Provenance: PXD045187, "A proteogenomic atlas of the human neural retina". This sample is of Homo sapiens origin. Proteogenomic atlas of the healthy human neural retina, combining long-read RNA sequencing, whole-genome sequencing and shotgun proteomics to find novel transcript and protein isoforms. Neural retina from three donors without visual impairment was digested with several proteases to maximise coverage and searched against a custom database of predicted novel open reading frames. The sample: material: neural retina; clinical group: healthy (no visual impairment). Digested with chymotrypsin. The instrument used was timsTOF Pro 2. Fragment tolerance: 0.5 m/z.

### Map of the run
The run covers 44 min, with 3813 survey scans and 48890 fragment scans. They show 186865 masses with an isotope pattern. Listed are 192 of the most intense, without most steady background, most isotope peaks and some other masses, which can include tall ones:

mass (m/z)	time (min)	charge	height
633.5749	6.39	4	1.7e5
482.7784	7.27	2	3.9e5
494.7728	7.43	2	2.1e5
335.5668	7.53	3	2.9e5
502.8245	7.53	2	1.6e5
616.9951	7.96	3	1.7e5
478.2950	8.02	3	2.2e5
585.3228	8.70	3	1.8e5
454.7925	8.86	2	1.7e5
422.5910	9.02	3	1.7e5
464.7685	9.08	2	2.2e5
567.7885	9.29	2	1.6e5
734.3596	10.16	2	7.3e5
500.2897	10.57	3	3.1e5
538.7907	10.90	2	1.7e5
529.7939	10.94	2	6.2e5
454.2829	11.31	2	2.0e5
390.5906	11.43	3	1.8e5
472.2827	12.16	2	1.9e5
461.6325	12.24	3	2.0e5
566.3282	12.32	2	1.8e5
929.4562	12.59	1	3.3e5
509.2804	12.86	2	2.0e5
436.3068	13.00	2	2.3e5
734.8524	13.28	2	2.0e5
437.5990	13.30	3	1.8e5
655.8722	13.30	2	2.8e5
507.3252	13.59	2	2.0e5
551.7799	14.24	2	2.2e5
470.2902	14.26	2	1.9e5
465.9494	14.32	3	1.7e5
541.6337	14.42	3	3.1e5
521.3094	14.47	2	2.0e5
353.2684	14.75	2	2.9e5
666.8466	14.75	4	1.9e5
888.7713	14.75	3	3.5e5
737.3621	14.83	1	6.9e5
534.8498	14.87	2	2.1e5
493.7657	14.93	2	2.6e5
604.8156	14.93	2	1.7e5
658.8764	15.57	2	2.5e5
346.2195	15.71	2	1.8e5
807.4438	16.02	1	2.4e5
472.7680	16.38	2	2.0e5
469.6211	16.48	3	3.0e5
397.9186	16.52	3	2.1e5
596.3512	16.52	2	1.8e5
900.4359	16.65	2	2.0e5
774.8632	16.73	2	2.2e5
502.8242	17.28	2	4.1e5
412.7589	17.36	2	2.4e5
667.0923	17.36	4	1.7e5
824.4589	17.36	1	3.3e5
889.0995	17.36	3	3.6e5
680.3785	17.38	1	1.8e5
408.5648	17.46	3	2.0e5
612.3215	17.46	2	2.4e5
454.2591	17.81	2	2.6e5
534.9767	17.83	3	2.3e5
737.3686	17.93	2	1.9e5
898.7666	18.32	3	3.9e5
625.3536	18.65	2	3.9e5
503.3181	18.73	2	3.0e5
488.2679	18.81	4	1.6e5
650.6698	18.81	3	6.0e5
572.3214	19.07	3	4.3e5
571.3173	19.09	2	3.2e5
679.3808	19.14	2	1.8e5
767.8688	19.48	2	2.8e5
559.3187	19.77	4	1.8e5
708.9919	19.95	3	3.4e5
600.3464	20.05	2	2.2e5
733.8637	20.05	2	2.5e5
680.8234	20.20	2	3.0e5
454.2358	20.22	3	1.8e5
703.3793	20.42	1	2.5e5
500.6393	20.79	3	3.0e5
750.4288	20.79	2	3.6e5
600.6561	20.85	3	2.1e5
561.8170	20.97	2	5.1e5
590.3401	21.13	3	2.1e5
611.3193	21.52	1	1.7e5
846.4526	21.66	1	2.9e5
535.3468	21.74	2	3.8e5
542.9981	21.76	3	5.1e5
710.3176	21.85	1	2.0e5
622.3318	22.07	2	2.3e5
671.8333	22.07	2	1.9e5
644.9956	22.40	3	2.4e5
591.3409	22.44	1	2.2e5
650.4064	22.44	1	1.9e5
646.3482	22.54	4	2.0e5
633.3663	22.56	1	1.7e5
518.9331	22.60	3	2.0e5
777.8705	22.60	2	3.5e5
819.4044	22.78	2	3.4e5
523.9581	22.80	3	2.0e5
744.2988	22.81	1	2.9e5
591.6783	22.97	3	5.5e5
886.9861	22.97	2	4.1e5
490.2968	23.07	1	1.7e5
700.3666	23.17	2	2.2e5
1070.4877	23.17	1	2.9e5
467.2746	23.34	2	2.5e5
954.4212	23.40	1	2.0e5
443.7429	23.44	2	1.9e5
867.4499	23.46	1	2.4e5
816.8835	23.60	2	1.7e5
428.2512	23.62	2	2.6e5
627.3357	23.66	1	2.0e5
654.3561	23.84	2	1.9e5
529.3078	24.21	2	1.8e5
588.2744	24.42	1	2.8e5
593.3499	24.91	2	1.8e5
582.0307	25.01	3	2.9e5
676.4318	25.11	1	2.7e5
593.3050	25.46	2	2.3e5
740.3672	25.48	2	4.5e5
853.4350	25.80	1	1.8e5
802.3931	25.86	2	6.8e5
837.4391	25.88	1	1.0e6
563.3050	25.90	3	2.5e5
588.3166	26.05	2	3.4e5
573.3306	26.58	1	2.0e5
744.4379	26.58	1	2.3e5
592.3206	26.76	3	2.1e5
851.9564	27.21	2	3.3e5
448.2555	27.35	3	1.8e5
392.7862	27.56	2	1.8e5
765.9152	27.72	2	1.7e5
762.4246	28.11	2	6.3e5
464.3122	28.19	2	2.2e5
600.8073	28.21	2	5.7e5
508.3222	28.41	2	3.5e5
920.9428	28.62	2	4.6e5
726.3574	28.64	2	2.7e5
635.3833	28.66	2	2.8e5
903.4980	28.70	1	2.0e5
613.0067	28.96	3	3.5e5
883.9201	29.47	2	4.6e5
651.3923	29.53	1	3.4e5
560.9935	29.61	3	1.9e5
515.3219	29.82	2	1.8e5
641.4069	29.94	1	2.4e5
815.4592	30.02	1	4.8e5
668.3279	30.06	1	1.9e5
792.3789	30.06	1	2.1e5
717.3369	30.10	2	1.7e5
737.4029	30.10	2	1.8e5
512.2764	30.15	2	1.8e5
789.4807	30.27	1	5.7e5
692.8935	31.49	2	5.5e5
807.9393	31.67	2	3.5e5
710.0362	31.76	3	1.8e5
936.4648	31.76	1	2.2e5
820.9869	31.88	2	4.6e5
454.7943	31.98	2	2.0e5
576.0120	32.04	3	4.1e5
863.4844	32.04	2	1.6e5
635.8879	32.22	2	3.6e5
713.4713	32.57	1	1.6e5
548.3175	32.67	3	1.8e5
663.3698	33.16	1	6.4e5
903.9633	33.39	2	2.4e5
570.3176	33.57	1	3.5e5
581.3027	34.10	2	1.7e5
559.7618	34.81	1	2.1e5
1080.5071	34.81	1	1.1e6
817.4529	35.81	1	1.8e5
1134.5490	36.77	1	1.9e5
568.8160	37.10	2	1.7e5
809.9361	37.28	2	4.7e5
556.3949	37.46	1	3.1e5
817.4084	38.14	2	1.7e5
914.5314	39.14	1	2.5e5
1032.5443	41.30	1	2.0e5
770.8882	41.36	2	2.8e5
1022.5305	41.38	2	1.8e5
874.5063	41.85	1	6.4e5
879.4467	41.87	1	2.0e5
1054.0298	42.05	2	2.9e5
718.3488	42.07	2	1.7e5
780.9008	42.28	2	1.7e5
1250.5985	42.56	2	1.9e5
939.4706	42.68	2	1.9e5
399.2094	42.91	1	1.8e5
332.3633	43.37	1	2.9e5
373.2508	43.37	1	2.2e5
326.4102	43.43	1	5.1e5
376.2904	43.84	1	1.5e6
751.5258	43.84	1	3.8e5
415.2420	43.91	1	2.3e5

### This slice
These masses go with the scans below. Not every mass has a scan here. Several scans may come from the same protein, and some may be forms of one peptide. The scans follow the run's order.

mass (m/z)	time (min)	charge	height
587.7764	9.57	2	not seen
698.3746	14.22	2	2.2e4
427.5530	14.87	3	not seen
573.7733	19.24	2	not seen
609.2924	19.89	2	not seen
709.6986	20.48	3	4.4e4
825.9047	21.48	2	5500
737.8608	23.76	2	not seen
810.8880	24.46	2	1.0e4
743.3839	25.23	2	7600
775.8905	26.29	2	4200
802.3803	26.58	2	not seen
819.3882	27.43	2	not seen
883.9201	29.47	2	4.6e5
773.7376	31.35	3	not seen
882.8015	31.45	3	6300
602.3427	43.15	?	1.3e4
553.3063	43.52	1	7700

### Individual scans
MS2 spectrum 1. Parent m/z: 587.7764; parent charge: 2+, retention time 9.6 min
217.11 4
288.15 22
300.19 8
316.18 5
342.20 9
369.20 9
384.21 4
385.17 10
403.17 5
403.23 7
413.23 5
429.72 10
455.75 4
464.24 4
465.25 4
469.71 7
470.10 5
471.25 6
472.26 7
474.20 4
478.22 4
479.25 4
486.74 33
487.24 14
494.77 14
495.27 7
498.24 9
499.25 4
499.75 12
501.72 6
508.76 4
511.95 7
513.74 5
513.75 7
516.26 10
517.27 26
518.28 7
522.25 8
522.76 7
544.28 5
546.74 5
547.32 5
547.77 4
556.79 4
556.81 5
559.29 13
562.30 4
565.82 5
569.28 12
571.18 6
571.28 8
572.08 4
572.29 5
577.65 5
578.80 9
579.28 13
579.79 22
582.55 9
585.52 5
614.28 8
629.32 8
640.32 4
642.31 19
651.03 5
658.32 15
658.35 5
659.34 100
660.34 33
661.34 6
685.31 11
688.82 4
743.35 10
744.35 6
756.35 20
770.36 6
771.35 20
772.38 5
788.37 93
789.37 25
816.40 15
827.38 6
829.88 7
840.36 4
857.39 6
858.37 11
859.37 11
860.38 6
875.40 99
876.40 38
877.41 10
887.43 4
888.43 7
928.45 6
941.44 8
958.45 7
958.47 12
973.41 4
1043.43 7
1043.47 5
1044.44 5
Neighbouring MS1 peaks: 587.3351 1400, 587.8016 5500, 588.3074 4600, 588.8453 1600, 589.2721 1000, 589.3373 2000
Fragment matches: 403.23 = y3, 517.27 = y4, 659.34 = y6, 788.37 = y7, 875.40 = y8, 494.77 = y9++, 300.19 = b3, 516.26 = b5, 658.32 = b7, 772.38 = b8, 928.45 = b9, 385.17 = y3-H2O, 571.28 = y5-NH3, 642.31 = y6-NH3, 770.36 = y7-H2O, 771.35 = y7-NH3, 857.39 = y8-H2O, 858.37 = y8-NH3, 369.20 = b4-H2O, 498.24 = b5-H2O, 569.28 = b6-H2O, 640.32 = b7-H2O, 559.29 = a6, 578.80 = p-H2O++, 518.28 = y4 13C, 660.34 = y6 13C, 789.37 = y7 13C, 876.40 = y8 13C
Putative IDs: {"ADLSEAANRNN": "99%"}
Source protein: Vimentin (VIM, P08670)

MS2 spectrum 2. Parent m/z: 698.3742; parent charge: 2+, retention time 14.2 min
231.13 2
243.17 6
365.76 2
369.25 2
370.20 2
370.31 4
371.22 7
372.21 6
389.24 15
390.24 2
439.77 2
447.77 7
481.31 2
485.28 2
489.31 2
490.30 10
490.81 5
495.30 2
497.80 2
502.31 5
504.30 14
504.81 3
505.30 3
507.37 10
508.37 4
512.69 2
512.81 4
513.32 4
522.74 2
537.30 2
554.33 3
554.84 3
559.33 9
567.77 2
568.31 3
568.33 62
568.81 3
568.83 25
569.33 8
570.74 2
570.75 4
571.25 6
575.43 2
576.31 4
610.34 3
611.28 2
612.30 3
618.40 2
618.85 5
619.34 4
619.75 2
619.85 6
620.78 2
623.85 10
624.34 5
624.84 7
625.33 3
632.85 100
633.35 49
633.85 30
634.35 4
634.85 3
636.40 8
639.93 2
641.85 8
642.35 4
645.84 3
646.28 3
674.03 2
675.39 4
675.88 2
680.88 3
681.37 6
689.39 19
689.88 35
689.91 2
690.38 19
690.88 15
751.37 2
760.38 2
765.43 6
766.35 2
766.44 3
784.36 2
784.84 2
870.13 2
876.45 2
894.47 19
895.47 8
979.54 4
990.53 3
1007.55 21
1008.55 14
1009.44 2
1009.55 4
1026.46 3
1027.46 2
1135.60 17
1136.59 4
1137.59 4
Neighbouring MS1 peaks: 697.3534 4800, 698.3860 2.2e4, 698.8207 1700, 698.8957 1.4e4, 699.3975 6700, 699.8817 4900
Fragment matches: 389.24 = y3, 502.31 = y4, 760.38 = y6, 1026.46 = y8, 370.31 = b3, 507.37 = b4, 636.40 = b5, 765.43 = b6, 894.47 = b7, 1007.55 = b8, 504.30 = b8++, 1135.60 = b9, 568.33 = b9++, 632.85 = b10++, 243.17 = y2-H2O, 371.22 = y3-H2O, 485.28 = y4-NH3, 489.31 = b4-H2O, 490.30 = b4-NH3, 618.40 = b5-H2O, 619.34 = b5-NH3, 876.45 = b7-H2O, 990.53 = b8-NH3, 559.33 = b9-H2O++, 623.85 = b10-H2O++, 689.39 = p-H2O++, 390.24 = y3 13C, 508.37 = b4 13C, 766.35 = b6 13C, 895.47 = b7 13C, 1008.55 = b8 13C, 1027.46 = y8 13C, 1136.59 = b9 13C
Putative IDs: {"KKLHEEEIQEL": "99%"}
Source protein: Vimentin (VIM, P08670)

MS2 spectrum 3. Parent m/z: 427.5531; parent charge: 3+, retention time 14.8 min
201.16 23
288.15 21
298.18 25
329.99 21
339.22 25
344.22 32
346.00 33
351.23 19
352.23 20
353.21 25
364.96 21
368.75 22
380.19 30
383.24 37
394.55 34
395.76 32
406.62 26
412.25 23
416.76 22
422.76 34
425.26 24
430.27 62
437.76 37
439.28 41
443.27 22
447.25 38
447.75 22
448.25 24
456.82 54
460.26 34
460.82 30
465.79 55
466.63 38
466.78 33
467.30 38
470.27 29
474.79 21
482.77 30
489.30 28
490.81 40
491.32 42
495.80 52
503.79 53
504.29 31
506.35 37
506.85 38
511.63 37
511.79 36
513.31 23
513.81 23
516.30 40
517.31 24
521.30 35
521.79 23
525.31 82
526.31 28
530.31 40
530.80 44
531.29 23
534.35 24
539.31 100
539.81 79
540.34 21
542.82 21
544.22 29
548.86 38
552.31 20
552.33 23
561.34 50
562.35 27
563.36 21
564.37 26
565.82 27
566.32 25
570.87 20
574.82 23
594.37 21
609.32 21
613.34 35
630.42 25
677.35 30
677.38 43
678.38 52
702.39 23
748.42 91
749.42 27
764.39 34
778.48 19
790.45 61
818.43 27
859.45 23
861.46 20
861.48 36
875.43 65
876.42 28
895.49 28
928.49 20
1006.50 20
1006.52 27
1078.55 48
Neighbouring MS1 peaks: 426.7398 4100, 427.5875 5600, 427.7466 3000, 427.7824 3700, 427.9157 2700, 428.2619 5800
Fragment matches: 344.22 = b3, 677.38 = b6, 339.22 = b6++, 439.28 = b8++, 1006.52 = b9, 503.79 = b9++, 539.31 = b10++, 574.82 = b11++, 491.32 = y5 or b4, 790.45 = y8 or b7
Putative IDs: {"KSKFADLSEAAN": "99%"}
Source protein: Vimentin (VIM, P08670)

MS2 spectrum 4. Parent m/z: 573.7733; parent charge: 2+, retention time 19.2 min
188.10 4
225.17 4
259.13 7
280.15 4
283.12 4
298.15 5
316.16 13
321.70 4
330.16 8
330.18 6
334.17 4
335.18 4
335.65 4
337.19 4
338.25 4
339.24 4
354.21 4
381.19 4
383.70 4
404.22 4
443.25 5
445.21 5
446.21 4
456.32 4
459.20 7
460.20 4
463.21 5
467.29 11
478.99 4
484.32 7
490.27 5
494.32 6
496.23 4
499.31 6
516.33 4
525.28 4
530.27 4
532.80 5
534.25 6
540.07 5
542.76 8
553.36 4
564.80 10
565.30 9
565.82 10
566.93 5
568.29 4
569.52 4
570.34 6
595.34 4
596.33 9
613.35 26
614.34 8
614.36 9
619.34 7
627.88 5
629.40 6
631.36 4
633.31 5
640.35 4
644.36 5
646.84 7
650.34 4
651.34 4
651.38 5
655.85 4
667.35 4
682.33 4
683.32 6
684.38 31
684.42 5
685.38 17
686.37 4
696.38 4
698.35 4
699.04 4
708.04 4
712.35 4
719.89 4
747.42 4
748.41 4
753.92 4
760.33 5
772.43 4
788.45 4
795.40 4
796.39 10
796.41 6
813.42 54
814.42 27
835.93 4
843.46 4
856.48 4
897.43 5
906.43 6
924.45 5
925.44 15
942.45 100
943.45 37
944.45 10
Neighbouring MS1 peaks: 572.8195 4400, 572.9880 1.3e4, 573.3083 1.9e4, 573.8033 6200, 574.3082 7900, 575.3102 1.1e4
Fragment matches: 334.17 = y2, 463.21 = y3, 534.25 = y4, 484.32 = b4, 613.35 = b5, 684.38 = b6, 813.42 = b7, 942.45 = b8, 316.16 = y2-H2O, 445.21 = y3-H2O, 225.17 = b2-H2O, 338.25 = b3-H2O, 467.29 = b4-NH3, 595.34 = b5-H2O, 596.33 = b5-NH3, 667.35 = b6-NH3, 795.40 = b7-H2O, 796.39 = b7-NH3, 924.45 = b8-H2O, 925.44 = b8-NH3, 564.80 = p-H2O++, 614.34 = b5 13C, 814.42 = b7 13C, 943.45 = b8 13C
Putative IDs: {"KNLQEAEEW": "99%"}
Source protein: Vimentin (VIM, P08670) (or a close relative)

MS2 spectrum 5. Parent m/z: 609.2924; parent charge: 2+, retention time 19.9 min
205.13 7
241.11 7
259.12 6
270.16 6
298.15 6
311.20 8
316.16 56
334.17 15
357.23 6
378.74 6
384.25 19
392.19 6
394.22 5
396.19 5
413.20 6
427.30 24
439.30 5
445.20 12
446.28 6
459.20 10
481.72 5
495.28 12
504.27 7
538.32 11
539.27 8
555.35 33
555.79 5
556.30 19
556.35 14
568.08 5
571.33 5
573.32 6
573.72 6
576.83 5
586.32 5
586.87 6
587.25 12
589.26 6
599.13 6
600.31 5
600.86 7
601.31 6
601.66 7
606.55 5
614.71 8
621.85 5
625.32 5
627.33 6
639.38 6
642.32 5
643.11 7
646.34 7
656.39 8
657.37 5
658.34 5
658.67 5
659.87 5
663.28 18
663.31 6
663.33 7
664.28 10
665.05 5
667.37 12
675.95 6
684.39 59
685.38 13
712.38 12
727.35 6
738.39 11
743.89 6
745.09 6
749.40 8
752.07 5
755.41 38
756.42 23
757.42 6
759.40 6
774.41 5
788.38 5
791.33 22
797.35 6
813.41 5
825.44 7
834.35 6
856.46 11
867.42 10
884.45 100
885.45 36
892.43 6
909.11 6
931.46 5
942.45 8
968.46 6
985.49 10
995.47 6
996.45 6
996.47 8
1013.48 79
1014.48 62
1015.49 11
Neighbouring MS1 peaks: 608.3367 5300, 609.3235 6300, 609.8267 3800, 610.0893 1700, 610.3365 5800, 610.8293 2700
Relative to scan 4, this peptide measures about 71.04 Da heavier. The peaks in common include scan 4's y2. Moved by the same mass: that scan's b4 to 555.35 (b5 here), b5 to 684.39 (b6 here), b6 to 755.41 (b7 here), b7 to 884.45 (b8 here), b8 to 1013.48 (b9 here).
Fragment matches: 205.13 = y1, 334.17 = y2, 663.28 = y5, 791.33 = y6, 427.30 = b4, 555.35 = b5, 684.39 = b6, 755.41 = b7, 884.45 = b8, 1013.48 = b9, 316.16 = y2-H2O, 445.20 = y3-H2O, 538.32 = b5-NH3, 667.37 = b6-NH3, 738.39 = b7-NH3, 867.42 = b8-NH3, 995.47 = b9-H2O, 996.47 = b9-NH3, 656.39 = a6, 856.46 = a8, 985.49 = a9, 685.38 = b6 13C, 756.42 = b7 13C, 885.45 = b8 13C, 1014.48 = b9 13C
Putative IDs: {"AKNLQEAEEW": "99%"}
Source protein: Vimentin (VIM, P08670) (or a close relative)

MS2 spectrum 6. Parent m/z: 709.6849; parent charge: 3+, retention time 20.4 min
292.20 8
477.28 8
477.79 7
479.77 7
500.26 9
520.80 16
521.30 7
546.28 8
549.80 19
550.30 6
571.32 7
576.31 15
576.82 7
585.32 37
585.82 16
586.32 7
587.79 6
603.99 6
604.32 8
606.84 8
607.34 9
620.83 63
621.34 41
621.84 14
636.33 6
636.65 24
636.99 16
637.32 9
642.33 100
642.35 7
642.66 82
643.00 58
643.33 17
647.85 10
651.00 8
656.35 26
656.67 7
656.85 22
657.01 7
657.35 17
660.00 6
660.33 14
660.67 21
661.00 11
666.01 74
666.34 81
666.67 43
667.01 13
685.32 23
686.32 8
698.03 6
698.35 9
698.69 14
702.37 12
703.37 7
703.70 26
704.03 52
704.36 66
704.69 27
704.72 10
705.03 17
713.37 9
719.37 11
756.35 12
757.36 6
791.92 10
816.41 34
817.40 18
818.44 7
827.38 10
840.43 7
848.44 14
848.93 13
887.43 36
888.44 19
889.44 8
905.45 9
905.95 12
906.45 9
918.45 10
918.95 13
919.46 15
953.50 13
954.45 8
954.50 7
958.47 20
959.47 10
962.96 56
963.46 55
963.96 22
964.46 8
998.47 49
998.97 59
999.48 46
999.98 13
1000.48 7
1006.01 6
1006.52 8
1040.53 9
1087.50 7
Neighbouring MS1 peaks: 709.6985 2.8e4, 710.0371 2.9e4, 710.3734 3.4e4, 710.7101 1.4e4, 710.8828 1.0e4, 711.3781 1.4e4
Fragment matches: 546.28 = y5, 702.37 = y6, 816.41 = y7, 887.43 = y8, 958.47 = y9, 479.77 = y9++, 1087.50 = y10, 587.79 = y11++, 918.45 = y17++, 292.20 = b2, 840.43 = b7, 953.50 = b8, 477.28 = b8++, 1040.53 = b9, 520.80 = b9++, 585.32 = b10++, 620.83 = b11++, 656.35 = b12++, 713.37 = b13++, 848.44 = b15++, 905.45 = b16++, 962.96 = b17++, 642.33 = b17+++, 998.97 = b18++, 666.34 = b18+++, 685.32 = y6-NH3, 637.32 = b5-NH3, 704.03 = p-H2O+++, 686.32 = y6-NH3 13C, 817.40 = y7 13C, 888.44 = y8 13C, 954.45 = b8 13C, 959.47 = y9 13C
Putative IDs: {"YKSKFADLSEAANRNNDAL": "99%"}
Source protein: Vimentin (VIM, P08670)

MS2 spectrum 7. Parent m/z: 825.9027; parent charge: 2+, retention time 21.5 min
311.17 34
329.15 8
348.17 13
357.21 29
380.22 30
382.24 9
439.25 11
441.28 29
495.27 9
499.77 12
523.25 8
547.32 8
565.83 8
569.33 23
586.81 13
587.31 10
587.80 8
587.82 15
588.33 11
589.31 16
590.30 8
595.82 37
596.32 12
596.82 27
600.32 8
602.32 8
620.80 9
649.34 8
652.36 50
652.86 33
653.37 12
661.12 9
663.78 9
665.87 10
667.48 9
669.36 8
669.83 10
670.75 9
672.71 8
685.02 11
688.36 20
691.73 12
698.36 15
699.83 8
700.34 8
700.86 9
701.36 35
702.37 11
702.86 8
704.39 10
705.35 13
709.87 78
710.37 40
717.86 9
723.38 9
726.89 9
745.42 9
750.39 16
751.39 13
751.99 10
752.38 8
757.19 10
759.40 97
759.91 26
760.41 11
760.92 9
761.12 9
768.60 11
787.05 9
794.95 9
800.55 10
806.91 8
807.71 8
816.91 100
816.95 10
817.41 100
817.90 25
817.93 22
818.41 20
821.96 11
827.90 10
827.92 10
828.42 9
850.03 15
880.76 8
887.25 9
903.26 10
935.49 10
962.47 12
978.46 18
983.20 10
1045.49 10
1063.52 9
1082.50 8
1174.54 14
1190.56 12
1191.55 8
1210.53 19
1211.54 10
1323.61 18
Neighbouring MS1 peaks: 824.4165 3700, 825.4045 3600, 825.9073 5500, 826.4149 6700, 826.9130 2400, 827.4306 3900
Fragment matches: 348.17 = y3, 589.31 = y5, 688.36 = y6, 1082.50 = y9, 1210.53 = y10, 1323.61 = y11, 441.28 = b4, 569.33 = b5, 698.36 = b6, 1190.56 = b10, 595.82 = b10++, 652.36 = b11++, 709.87 = b12++, 759.40 = b13++, 311.17 = b3-NH3, 1045.49 = b9-NH3, 935.49 = y8-H2O or a8, 816.91 = p-H2O++, 590.30 = y5 13C, 1191.55 = b10 13C, 1211.54 = y10 13C
Putative IDs: {"QAQIQEQHVQIDVD": "98%"}
Source protein: Vimentin (VIM, P08670)

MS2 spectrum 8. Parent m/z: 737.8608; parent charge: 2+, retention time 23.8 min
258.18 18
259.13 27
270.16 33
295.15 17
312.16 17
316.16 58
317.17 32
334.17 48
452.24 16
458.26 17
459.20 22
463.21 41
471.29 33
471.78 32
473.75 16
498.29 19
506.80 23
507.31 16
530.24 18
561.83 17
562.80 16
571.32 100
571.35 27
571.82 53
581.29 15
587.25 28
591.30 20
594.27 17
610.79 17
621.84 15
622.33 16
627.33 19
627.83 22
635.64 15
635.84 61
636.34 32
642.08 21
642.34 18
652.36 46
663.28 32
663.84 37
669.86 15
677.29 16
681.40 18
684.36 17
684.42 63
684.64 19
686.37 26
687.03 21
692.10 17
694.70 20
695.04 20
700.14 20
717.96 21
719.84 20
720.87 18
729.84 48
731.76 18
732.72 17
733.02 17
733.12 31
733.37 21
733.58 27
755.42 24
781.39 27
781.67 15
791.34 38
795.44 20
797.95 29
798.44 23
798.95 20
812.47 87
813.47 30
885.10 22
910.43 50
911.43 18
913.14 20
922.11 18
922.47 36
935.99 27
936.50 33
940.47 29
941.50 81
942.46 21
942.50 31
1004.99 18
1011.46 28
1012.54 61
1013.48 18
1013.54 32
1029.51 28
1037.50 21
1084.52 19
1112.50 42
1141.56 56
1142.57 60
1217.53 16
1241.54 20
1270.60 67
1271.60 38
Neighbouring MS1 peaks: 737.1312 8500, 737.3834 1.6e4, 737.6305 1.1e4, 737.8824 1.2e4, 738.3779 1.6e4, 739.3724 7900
Compared with scan 5, this peptide measures about 257.14 Da heavier. Shared peaks include scan 5's y2, y5 and y6. Moved by the same mass: that scan's b4 to 684.42 (b7 here), b5 to 812.47 (b8 here), b6 to 941.50 (b9 here), b7 to 1012.54 (b10 here), b8 to 1141.56 (b11 here).
Fragment matches: 334.17 = y2, 463.21 = y3, 663.28 = y5, 791.34 = y6, 1217.53 = y10, 258.18 = b3, 571.32 = b6, 684.42 = b7, 812.47 = b8, 941.50 = b9, 471.29 = b9++, 1012.54 = b10, 1141.56 = b11, 1270.60 = b12, 795.44 = b8-NH3, 635.84 = b12++ or y11-H2O++, 813.47 = b8 13C, 942.46 = b9 13C, 1013.48 = b10 13C, 1271.60 = b12 13C
Putative IDs: {"SVAAKNLQEAEEW": "99%"}
Source protein: Vimentin (VIM, P08670)

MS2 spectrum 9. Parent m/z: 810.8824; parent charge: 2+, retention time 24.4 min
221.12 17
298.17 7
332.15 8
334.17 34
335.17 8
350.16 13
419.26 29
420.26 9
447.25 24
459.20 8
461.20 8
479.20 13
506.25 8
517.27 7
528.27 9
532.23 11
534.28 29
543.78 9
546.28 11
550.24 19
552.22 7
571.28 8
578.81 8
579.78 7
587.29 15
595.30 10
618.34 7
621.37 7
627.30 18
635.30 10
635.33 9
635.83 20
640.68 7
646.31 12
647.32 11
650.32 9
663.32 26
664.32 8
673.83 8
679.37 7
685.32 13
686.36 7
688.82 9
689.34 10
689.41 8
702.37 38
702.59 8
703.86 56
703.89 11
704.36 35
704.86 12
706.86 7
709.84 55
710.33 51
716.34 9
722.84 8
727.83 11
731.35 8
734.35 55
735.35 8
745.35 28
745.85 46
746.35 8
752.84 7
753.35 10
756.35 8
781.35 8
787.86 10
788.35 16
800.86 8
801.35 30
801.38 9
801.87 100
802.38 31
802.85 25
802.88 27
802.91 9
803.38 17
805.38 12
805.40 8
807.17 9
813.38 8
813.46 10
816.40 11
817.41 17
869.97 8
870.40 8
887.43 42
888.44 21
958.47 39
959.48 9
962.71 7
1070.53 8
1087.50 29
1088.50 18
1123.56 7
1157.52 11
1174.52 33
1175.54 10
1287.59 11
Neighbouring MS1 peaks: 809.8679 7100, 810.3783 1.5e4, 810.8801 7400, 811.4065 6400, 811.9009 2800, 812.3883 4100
Against scan 6, the neutral mass is about 506.28 Da lighter. Shared peaks include scan 6's y5, y6, y7, y8, y9 and y10. Shifted by that mass, divided by the ion's charge: that scan's b7 to 334.17 (b3 here), b8 to 447.25 (b4 here), b9 to 534.28 (b5 here), b17++ to 709.84 (b13++ here).
Fragment matches: 546.28 = y5, 702.37 = y6, 816.40 = y7, 887.43 = y8, 958.47 = y9, 1087.50 = y10, 1174.52 = y11, 1287.59 = y12, 334.17 = b3, 447.25 = b4, 534.28 = b5, 663.32 = b6, 734.35 = b7, 805.38 = b8, 709.84 = b13++, 528.27 = y5-H2O, 685.32 = y6-NH3, 870.40 = y8-NH3, 1070.53 = y10-NH3, 1157.52 = y11-NH3, 578.81 = y11-H2O++, 517.27 = b5-NH3, 716.34 = b7-H2O, 419.26 = a4, 506.25 = a5, 635.30 = a6, 801.87 = p-H2O++, 664.32 = b6 13C, 686.36 = y6-NH3 13C, 735.35 = b7 13C, 888.44 = y8 13C, 959.48 = y9 13C, 1088.50 = y10 13C, 1175.54 = y11 13C
Putative IDs: {"FADLSEAANRNNDAL": "99%"}
Source protein: Vimentin (VIM, P08670)

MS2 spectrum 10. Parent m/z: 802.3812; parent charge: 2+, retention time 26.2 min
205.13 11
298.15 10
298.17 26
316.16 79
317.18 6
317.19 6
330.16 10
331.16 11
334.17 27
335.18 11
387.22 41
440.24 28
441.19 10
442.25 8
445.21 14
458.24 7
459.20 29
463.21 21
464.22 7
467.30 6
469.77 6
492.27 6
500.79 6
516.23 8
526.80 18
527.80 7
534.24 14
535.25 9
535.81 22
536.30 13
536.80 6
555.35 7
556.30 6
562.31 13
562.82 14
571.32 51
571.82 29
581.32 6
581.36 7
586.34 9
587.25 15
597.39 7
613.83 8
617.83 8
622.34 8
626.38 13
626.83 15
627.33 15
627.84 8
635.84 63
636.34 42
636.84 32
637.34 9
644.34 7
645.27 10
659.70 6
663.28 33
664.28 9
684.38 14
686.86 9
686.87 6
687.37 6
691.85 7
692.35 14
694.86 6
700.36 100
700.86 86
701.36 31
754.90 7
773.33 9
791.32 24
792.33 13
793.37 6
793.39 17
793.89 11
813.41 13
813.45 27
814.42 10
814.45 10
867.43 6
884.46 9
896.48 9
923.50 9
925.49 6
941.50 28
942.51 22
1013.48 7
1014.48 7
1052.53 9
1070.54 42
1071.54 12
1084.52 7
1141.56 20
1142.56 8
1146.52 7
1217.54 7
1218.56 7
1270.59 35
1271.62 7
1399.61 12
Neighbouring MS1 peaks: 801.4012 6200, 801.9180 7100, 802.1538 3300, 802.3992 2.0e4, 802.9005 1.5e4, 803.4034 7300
Relative to scan 8, the neutral mass is about 129.04 Da heavier. Recurring here: that scan's y2, y3, y5, y6 and y10. Shifted by that mass: that scan's b3 to 387.22 (b4 here), b6 to 700.36 (b7 here), b7 to 813.45 (b8 here), b8 to 941.50 (b9 here), b9 to 1070.54 (b10 here).
Fragment matches: 205.13 = y1, 334.17 = y2, 463.21 = y3, 534.24 = y4, 663.28 = y5, 791.32 = y6, 1146.52 = y9, 1217.54 = y10, 316.16 = b3, 387.22 = b4, 458.24 = b5, 586.34 = b6, 700.36 = b7, 813.45 = b8, 941.50 = b9, 1070.54 = b10, 535.81 = b10++, 1141.56 = b11, 571.32 = b11++, 1270.59 = b12, 1399.61 = b13, 445.21 = y3-H2O, 516.23 = y4-H2O, 773.33 = y6-H2O, 298.17 = b3-H2O, 440.24 = b5-H2O, 923.50 = b9-H2O, 1052.53 = b10-H2O, 635.84 = b12++ or y11-H2O++, 645.27 = y5-H2O or y11++, 793.39 = p-H2O++, 441.19 = b5-H2O 13C, 464.22 = y3 13C, 664.28 = y5 13C, 792.33 = y6 13C, 814.42 = b8 13C, 1071.54 = b10 13C, 1142.56 = b11 13C
Putative IDs: {"ESVAAKNLQEAEEW": "99%"}
Source protein: Vimentin (VIM, P08670)

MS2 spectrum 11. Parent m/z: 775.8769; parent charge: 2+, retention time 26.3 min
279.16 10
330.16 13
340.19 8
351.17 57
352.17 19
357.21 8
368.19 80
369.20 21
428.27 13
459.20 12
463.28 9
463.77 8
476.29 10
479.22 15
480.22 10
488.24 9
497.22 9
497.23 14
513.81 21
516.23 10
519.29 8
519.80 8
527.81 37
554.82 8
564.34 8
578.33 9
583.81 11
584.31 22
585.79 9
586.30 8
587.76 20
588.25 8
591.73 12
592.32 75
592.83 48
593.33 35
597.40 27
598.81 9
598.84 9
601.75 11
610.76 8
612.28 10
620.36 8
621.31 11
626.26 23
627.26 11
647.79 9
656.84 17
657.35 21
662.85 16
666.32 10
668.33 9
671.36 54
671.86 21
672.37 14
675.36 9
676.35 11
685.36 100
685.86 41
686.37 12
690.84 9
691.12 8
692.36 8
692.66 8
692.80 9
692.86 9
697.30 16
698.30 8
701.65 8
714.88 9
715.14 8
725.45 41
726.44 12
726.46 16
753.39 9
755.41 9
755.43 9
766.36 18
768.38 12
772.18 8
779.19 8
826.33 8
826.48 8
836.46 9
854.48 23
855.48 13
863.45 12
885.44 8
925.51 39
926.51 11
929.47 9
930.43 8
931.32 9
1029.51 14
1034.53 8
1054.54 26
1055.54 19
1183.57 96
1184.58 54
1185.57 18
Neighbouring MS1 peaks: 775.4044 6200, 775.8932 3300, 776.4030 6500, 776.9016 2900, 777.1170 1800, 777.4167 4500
Fragment matches: 368.19 = y2, 497.23 = y3, 626.26 = y4, 697.30 = y5, 826.33 = y6, 690.84 = y11++, 597.40 = b6, 725.45 = b7, 854.48 = b8, 925.51 = b9, 1054.54 = b10, 527.81 = b10++, 1183.57 = b11, 592.32 = b11++, 685.36 = b12++, 479.22 = y3-H2O, 836.46 = b8-H2O, 369.20 = y2 13C, 627.26 = y4 13C, 698.30 = y5 13C, 726.44 = b7 13C, 855.48 = b8 13C, 926.51 = b9 13C, 1055.54 = b10 13C, 1184.58 = b11 13C
Putative IDs: {"VAAKNLQEAEEWY": "99%"}
Source protein: Vimentin (VIM, P08670)

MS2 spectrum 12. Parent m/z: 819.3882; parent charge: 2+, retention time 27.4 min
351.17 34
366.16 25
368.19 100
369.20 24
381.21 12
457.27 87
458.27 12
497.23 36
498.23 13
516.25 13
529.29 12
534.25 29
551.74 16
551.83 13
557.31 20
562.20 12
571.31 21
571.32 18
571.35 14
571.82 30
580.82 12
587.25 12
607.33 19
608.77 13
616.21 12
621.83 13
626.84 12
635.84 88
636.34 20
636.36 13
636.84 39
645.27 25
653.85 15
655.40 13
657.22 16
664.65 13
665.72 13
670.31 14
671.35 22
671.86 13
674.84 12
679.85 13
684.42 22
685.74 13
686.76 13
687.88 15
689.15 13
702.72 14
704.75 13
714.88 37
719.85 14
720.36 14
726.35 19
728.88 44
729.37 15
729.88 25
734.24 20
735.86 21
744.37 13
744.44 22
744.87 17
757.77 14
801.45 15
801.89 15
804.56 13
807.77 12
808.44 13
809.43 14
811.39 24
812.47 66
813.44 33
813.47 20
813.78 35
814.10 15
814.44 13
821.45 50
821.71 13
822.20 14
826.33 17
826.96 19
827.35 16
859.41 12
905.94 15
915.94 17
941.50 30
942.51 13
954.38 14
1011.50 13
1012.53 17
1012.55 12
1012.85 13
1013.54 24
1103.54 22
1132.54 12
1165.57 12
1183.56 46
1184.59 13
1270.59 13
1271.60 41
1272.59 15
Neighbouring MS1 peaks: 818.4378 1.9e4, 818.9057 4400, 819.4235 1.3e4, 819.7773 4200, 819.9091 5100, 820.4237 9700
Compared with scan 11, the neutral mass is about 87.02 Da heavier. The peaks in common include scan 11's y2, y3 and y6. Moved by the same mass: that scan's b6 to 684.42 (b7 here), b7 to 812.47 (b8 here), b8 to 941.50 (b9 here), b9 to 1012.53 (b10 here), b11 to 1270.59 (b12 here).
Fragment matches: 368.19 = y2, 497.23 = y3, 826.33 = y6, 954.38 = y7, 457.27 = b5, 571.31 = b6, 684.42 = b7, 812.47 = b8, 941.50 = b9, 1012.53 = b10, 1270.59 = b12, 635.84 = b12++, 728.88 = b13++, 369.20 = y2 13C, 458.27 = b5 13C, 498.23 = y3 13C, 813.44 = b8 13C, 942.51 = b9 13C
Putative IDs: {"SVAAKNLQEAEEWY": "99%"}
Source protein: Vimentin (VIM, P08670)

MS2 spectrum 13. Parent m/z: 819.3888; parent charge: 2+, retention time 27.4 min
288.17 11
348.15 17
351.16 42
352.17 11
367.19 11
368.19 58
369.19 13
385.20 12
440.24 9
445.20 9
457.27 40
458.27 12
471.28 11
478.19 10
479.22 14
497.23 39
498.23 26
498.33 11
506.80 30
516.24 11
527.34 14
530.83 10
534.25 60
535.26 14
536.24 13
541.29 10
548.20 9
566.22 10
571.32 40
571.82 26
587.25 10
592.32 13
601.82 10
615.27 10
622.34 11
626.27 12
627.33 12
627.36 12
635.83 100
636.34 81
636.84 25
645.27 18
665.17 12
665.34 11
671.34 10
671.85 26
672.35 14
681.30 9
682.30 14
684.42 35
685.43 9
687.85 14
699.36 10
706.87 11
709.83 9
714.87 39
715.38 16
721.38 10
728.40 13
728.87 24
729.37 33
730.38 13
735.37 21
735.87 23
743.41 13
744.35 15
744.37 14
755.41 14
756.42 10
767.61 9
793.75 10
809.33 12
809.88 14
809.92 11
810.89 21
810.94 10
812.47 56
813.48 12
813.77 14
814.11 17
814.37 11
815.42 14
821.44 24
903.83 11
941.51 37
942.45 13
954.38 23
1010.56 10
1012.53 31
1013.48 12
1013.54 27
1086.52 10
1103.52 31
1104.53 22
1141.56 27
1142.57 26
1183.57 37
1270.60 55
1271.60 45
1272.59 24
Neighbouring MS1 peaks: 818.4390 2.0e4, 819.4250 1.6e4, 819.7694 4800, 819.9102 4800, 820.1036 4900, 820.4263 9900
Same precursor as scan 12 and at about the same time. Shared peaks include that scan's b8, b9, b10, b12, b12++, y2, y3 and y7.
Fragment matches: 368.19 = y2, 497.23 = y3, 626.27 = y4, 954.38 = y7, 457.27 = b5, 571.32 = b6, 684.42 = b7, 812.47 = b8, 941.51 = b9, 1012.53 = b10, 506.80 = b10++, 1141.56 = b11, 1270.60 = b12, 635.83 = b12++, 479.22 = y3-H2O, 440.24 = b5-NH3, 369.19 = y2 13C, 458.27 = b5 13C, 685.43 = b7 13C, 813.48 = b8 13C, 942.45 = b9 13C, 1013.48 = b10 13C, 1271.60 = b12 13C
Putative IDs: {"SVAAKNLQEAEEWY": "99%"}
Source protein: Vimentin (VIM, P08670)

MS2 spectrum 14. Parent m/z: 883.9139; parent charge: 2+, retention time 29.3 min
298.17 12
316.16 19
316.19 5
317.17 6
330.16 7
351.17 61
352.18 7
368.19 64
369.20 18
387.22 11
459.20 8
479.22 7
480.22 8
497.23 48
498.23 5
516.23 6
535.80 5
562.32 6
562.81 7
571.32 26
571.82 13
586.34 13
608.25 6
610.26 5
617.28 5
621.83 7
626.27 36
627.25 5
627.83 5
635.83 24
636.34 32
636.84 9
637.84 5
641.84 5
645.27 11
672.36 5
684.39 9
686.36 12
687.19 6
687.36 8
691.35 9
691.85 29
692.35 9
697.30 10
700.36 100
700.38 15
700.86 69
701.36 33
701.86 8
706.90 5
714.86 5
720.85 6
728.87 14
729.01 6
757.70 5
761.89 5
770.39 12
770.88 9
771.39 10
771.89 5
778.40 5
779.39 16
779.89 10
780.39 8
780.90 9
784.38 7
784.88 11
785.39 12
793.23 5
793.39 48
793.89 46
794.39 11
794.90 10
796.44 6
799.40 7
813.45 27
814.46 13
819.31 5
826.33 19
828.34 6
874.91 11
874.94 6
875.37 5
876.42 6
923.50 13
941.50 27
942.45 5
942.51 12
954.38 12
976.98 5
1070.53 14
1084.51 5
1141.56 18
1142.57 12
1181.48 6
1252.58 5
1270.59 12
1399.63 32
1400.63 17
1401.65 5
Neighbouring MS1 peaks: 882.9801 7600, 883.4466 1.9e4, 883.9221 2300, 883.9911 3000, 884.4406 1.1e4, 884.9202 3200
Against scan 13, the neutral mass is about 129.05 Da heavier. The peaks in common include that scan's y2, y3, y4 and y7. Shifted by that mass: scan 13's b5 to 586.34 (b6 here), b6 to 700.36 (b7 here), b7 to 813.45 (b8 here), b8 to 941.50 (b9 here), b9 to 1070.53 (b10 here).
Fragment matches: 368.19 = y2, 497.23 = y3, 626.27 = y4, 697.30 = y5, 826.33 = y6, 954.38 = y7, 1181.48 = y9, 316.16 = b3, 387.22 = b4, 586.34 = b6, 700.36 = b7, 813.45 = b8, 941.50 = b9, 1070.53 = b10, 1141.56 = b11, 571.32 = b11++, 1270.59 = b12, 635.83 = b12++, 1399.63 = b13, 793.39 = b14++, 479.22 = y3-H2O, 480.22 = y3-NH3, 608.25 = y4-H2O, 298.17 = b3-H2O, 796.44 = b8-NH3, 923.50 = b9-H2O, 1252.58 = b12-H2O, 672.36 = a7, 351.17 = b7++ or y2-NH3, 874.91 = p-H2O++, 498.23 = y3 13C, 627.25 = y4 13C, 814.46 = b8 13C, 942.45 = b9 13C, 1142.57 = b11 13C, 1400.63 = b13 13C
Putative IDs: {"ESVAAKNLQEAEEWY": "99%"}
Source protein: Vimentin (VIM, P08670)

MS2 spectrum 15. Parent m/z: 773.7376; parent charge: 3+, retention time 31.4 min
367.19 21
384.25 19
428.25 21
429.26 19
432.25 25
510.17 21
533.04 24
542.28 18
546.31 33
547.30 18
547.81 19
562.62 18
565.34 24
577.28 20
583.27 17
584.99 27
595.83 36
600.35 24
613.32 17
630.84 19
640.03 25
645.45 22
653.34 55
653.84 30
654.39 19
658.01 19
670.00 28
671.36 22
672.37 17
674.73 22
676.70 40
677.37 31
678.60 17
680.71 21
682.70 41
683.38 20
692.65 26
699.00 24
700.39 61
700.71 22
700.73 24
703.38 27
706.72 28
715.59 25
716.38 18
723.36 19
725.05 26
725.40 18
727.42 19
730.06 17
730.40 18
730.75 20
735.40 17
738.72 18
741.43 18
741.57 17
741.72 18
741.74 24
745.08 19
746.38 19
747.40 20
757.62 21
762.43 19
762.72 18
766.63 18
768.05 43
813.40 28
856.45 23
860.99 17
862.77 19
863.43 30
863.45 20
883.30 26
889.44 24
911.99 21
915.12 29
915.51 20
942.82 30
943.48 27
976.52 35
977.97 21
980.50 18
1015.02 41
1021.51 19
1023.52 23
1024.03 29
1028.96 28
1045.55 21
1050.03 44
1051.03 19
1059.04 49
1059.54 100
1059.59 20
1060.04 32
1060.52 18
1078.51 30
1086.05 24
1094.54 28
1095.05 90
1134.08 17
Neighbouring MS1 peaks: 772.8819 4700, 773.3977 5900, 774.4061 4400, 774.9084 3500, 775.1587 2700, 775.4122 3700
Fragment matches: 700.39 = y7, 915.51 = y9, 565.34 = y11++, 735.40 = b6, 863.43 = b7, 432.25 = b7++, 976.52 = b8, 546.31 = b9++, 595.83 = b10++, 653.34 = b11++, 746.38 = b13++, 1023.52 = b18++, 682.70 = b18+++, 1059.54 = b19++, 1095.05 = b20++, 1050.03 = b19-H2O++, 768.05 = p-H2O+++
Putative IDs: {"IQEQHVQIDVDVSKPDLTAAL": "90%"}
Source protein: Vimentin (VIM, P08670)

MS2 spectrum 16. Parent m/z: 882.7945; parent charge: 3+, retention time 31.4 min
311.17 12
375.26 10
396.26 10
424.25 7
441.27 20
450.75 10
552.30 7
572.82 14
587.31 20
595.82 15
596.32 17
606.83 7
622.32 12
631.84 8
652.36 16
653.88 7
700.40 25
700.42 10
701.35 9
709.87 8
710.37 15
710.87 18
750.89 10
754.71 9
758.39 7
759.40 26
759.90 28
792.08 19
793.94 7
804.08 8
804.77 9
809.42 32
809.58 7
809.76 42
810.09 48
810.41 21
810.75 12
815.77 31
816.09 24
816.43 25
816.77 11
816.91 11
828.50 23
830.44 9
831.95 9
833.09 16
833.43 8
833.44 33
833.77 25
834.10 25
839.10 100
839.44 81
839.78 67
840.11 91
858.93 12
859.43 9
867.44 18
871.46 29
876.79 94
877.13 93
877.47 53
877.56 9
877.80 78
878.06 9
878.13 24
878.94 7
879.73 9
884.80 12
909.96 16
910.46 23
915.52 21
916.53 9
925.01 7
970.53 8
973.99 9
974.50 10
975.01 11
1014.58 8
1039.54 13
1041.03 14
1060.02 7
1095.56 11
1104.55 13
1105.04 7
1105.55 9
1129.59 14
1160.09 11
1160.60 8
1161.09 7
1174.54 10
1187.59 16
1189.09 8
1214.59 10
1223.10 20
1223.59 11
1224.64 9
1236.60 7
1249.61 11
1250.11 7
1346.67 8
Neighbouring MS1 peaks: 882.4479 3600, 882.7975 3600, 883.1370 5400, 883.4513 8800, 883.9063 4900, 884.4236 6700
Against scan 15, the neutral mass is about 327.17 Da heavier. Recurring here: that scan's y7 and y9. Moved by the same mass, divided by the ion's charge: that scan's b7++ to 595.82 (b10++ here), b9++ to 709.87 (b12++ here), b10++ to 759.40 (b13++ here), b13++ to 909.96 (b16++ here).
Fragment matches: 375.26 = y4, 700.40 = y7, 828.50 = y8, 915.52 = y9, 1014.58 = y10, 1129.59 = y11, 975.01 = y18++, 1039.54 = y19++, 1160.09 = y21++, 441.27 = b4, 595.82 = b10++, 652.36 = b11++, 709.87 = b12++, 759.40 = b13++, 909.96 = b16++, 973.99 = b17++, 815.77 = b22+++, 839.10 = b23+++, 311.17 = b3-NH3, 424.25 = b4-NH3, 552.30 = b5-NH3, 809.42 = b7-NH3, 876.79 = p-H2O+++, 916.53 = y9 13C
Putative IDs: {"QAQIQEQHVQIDVDVSKPDLTAAL": "99%"}
Source protein: Vimentin (VIM, P08670)

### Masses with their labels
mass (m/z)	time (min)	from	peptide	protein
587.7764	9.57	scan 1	ADLSEAANRNN	VIM
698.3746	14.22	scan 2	KKLHEEEIQEL	VIM
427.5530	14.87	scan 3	KSKFADLSEAAN	VIM
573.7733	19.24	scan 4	KNLQEAEEW	VIM (or a close relative)
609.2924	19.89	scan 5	AKNLQEAEEW	VIM (or a close relative)
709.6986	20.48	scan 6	YKSKFADLSEAANRNNDAL	VIM
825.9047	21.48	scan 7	QAQIQEQHVQIDVD	VIM
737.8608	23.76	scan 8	SVAAKNLQEAEEW	VIM
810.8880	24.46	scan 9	FADLSEAANRNNDAL	VIM
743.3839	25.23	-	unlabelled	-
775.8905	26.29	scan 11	VAAKNLQEAEEWY	VIM
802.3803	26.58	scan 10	ESVAAKNLQEAEEW	VIM
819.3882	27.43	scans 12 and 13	SVAAKNLQEAEEWY	VIM
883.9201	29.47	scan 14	ESVAAKNLQEAEEWY	VIM
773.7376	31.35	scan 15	IQEQHVQIDVDVSKPDLTAAL	VIM
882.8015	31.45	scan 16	QAQIQEQHVQIDVDVSKPDLTAAL	VIM
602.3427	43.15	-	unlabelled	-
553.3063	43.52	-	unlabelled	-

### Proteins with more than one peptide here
- Scans 1, 2, 3, 4, 5, 6, 7, 8, 9, 10, 11, 12, 13, 14, 15 and 16: 15 peptides of Vimentin (VIM, P08670). These scans cover residues 235-269 and 277-309 of its 466 residues. 2 of the peptides could also come from a close relative.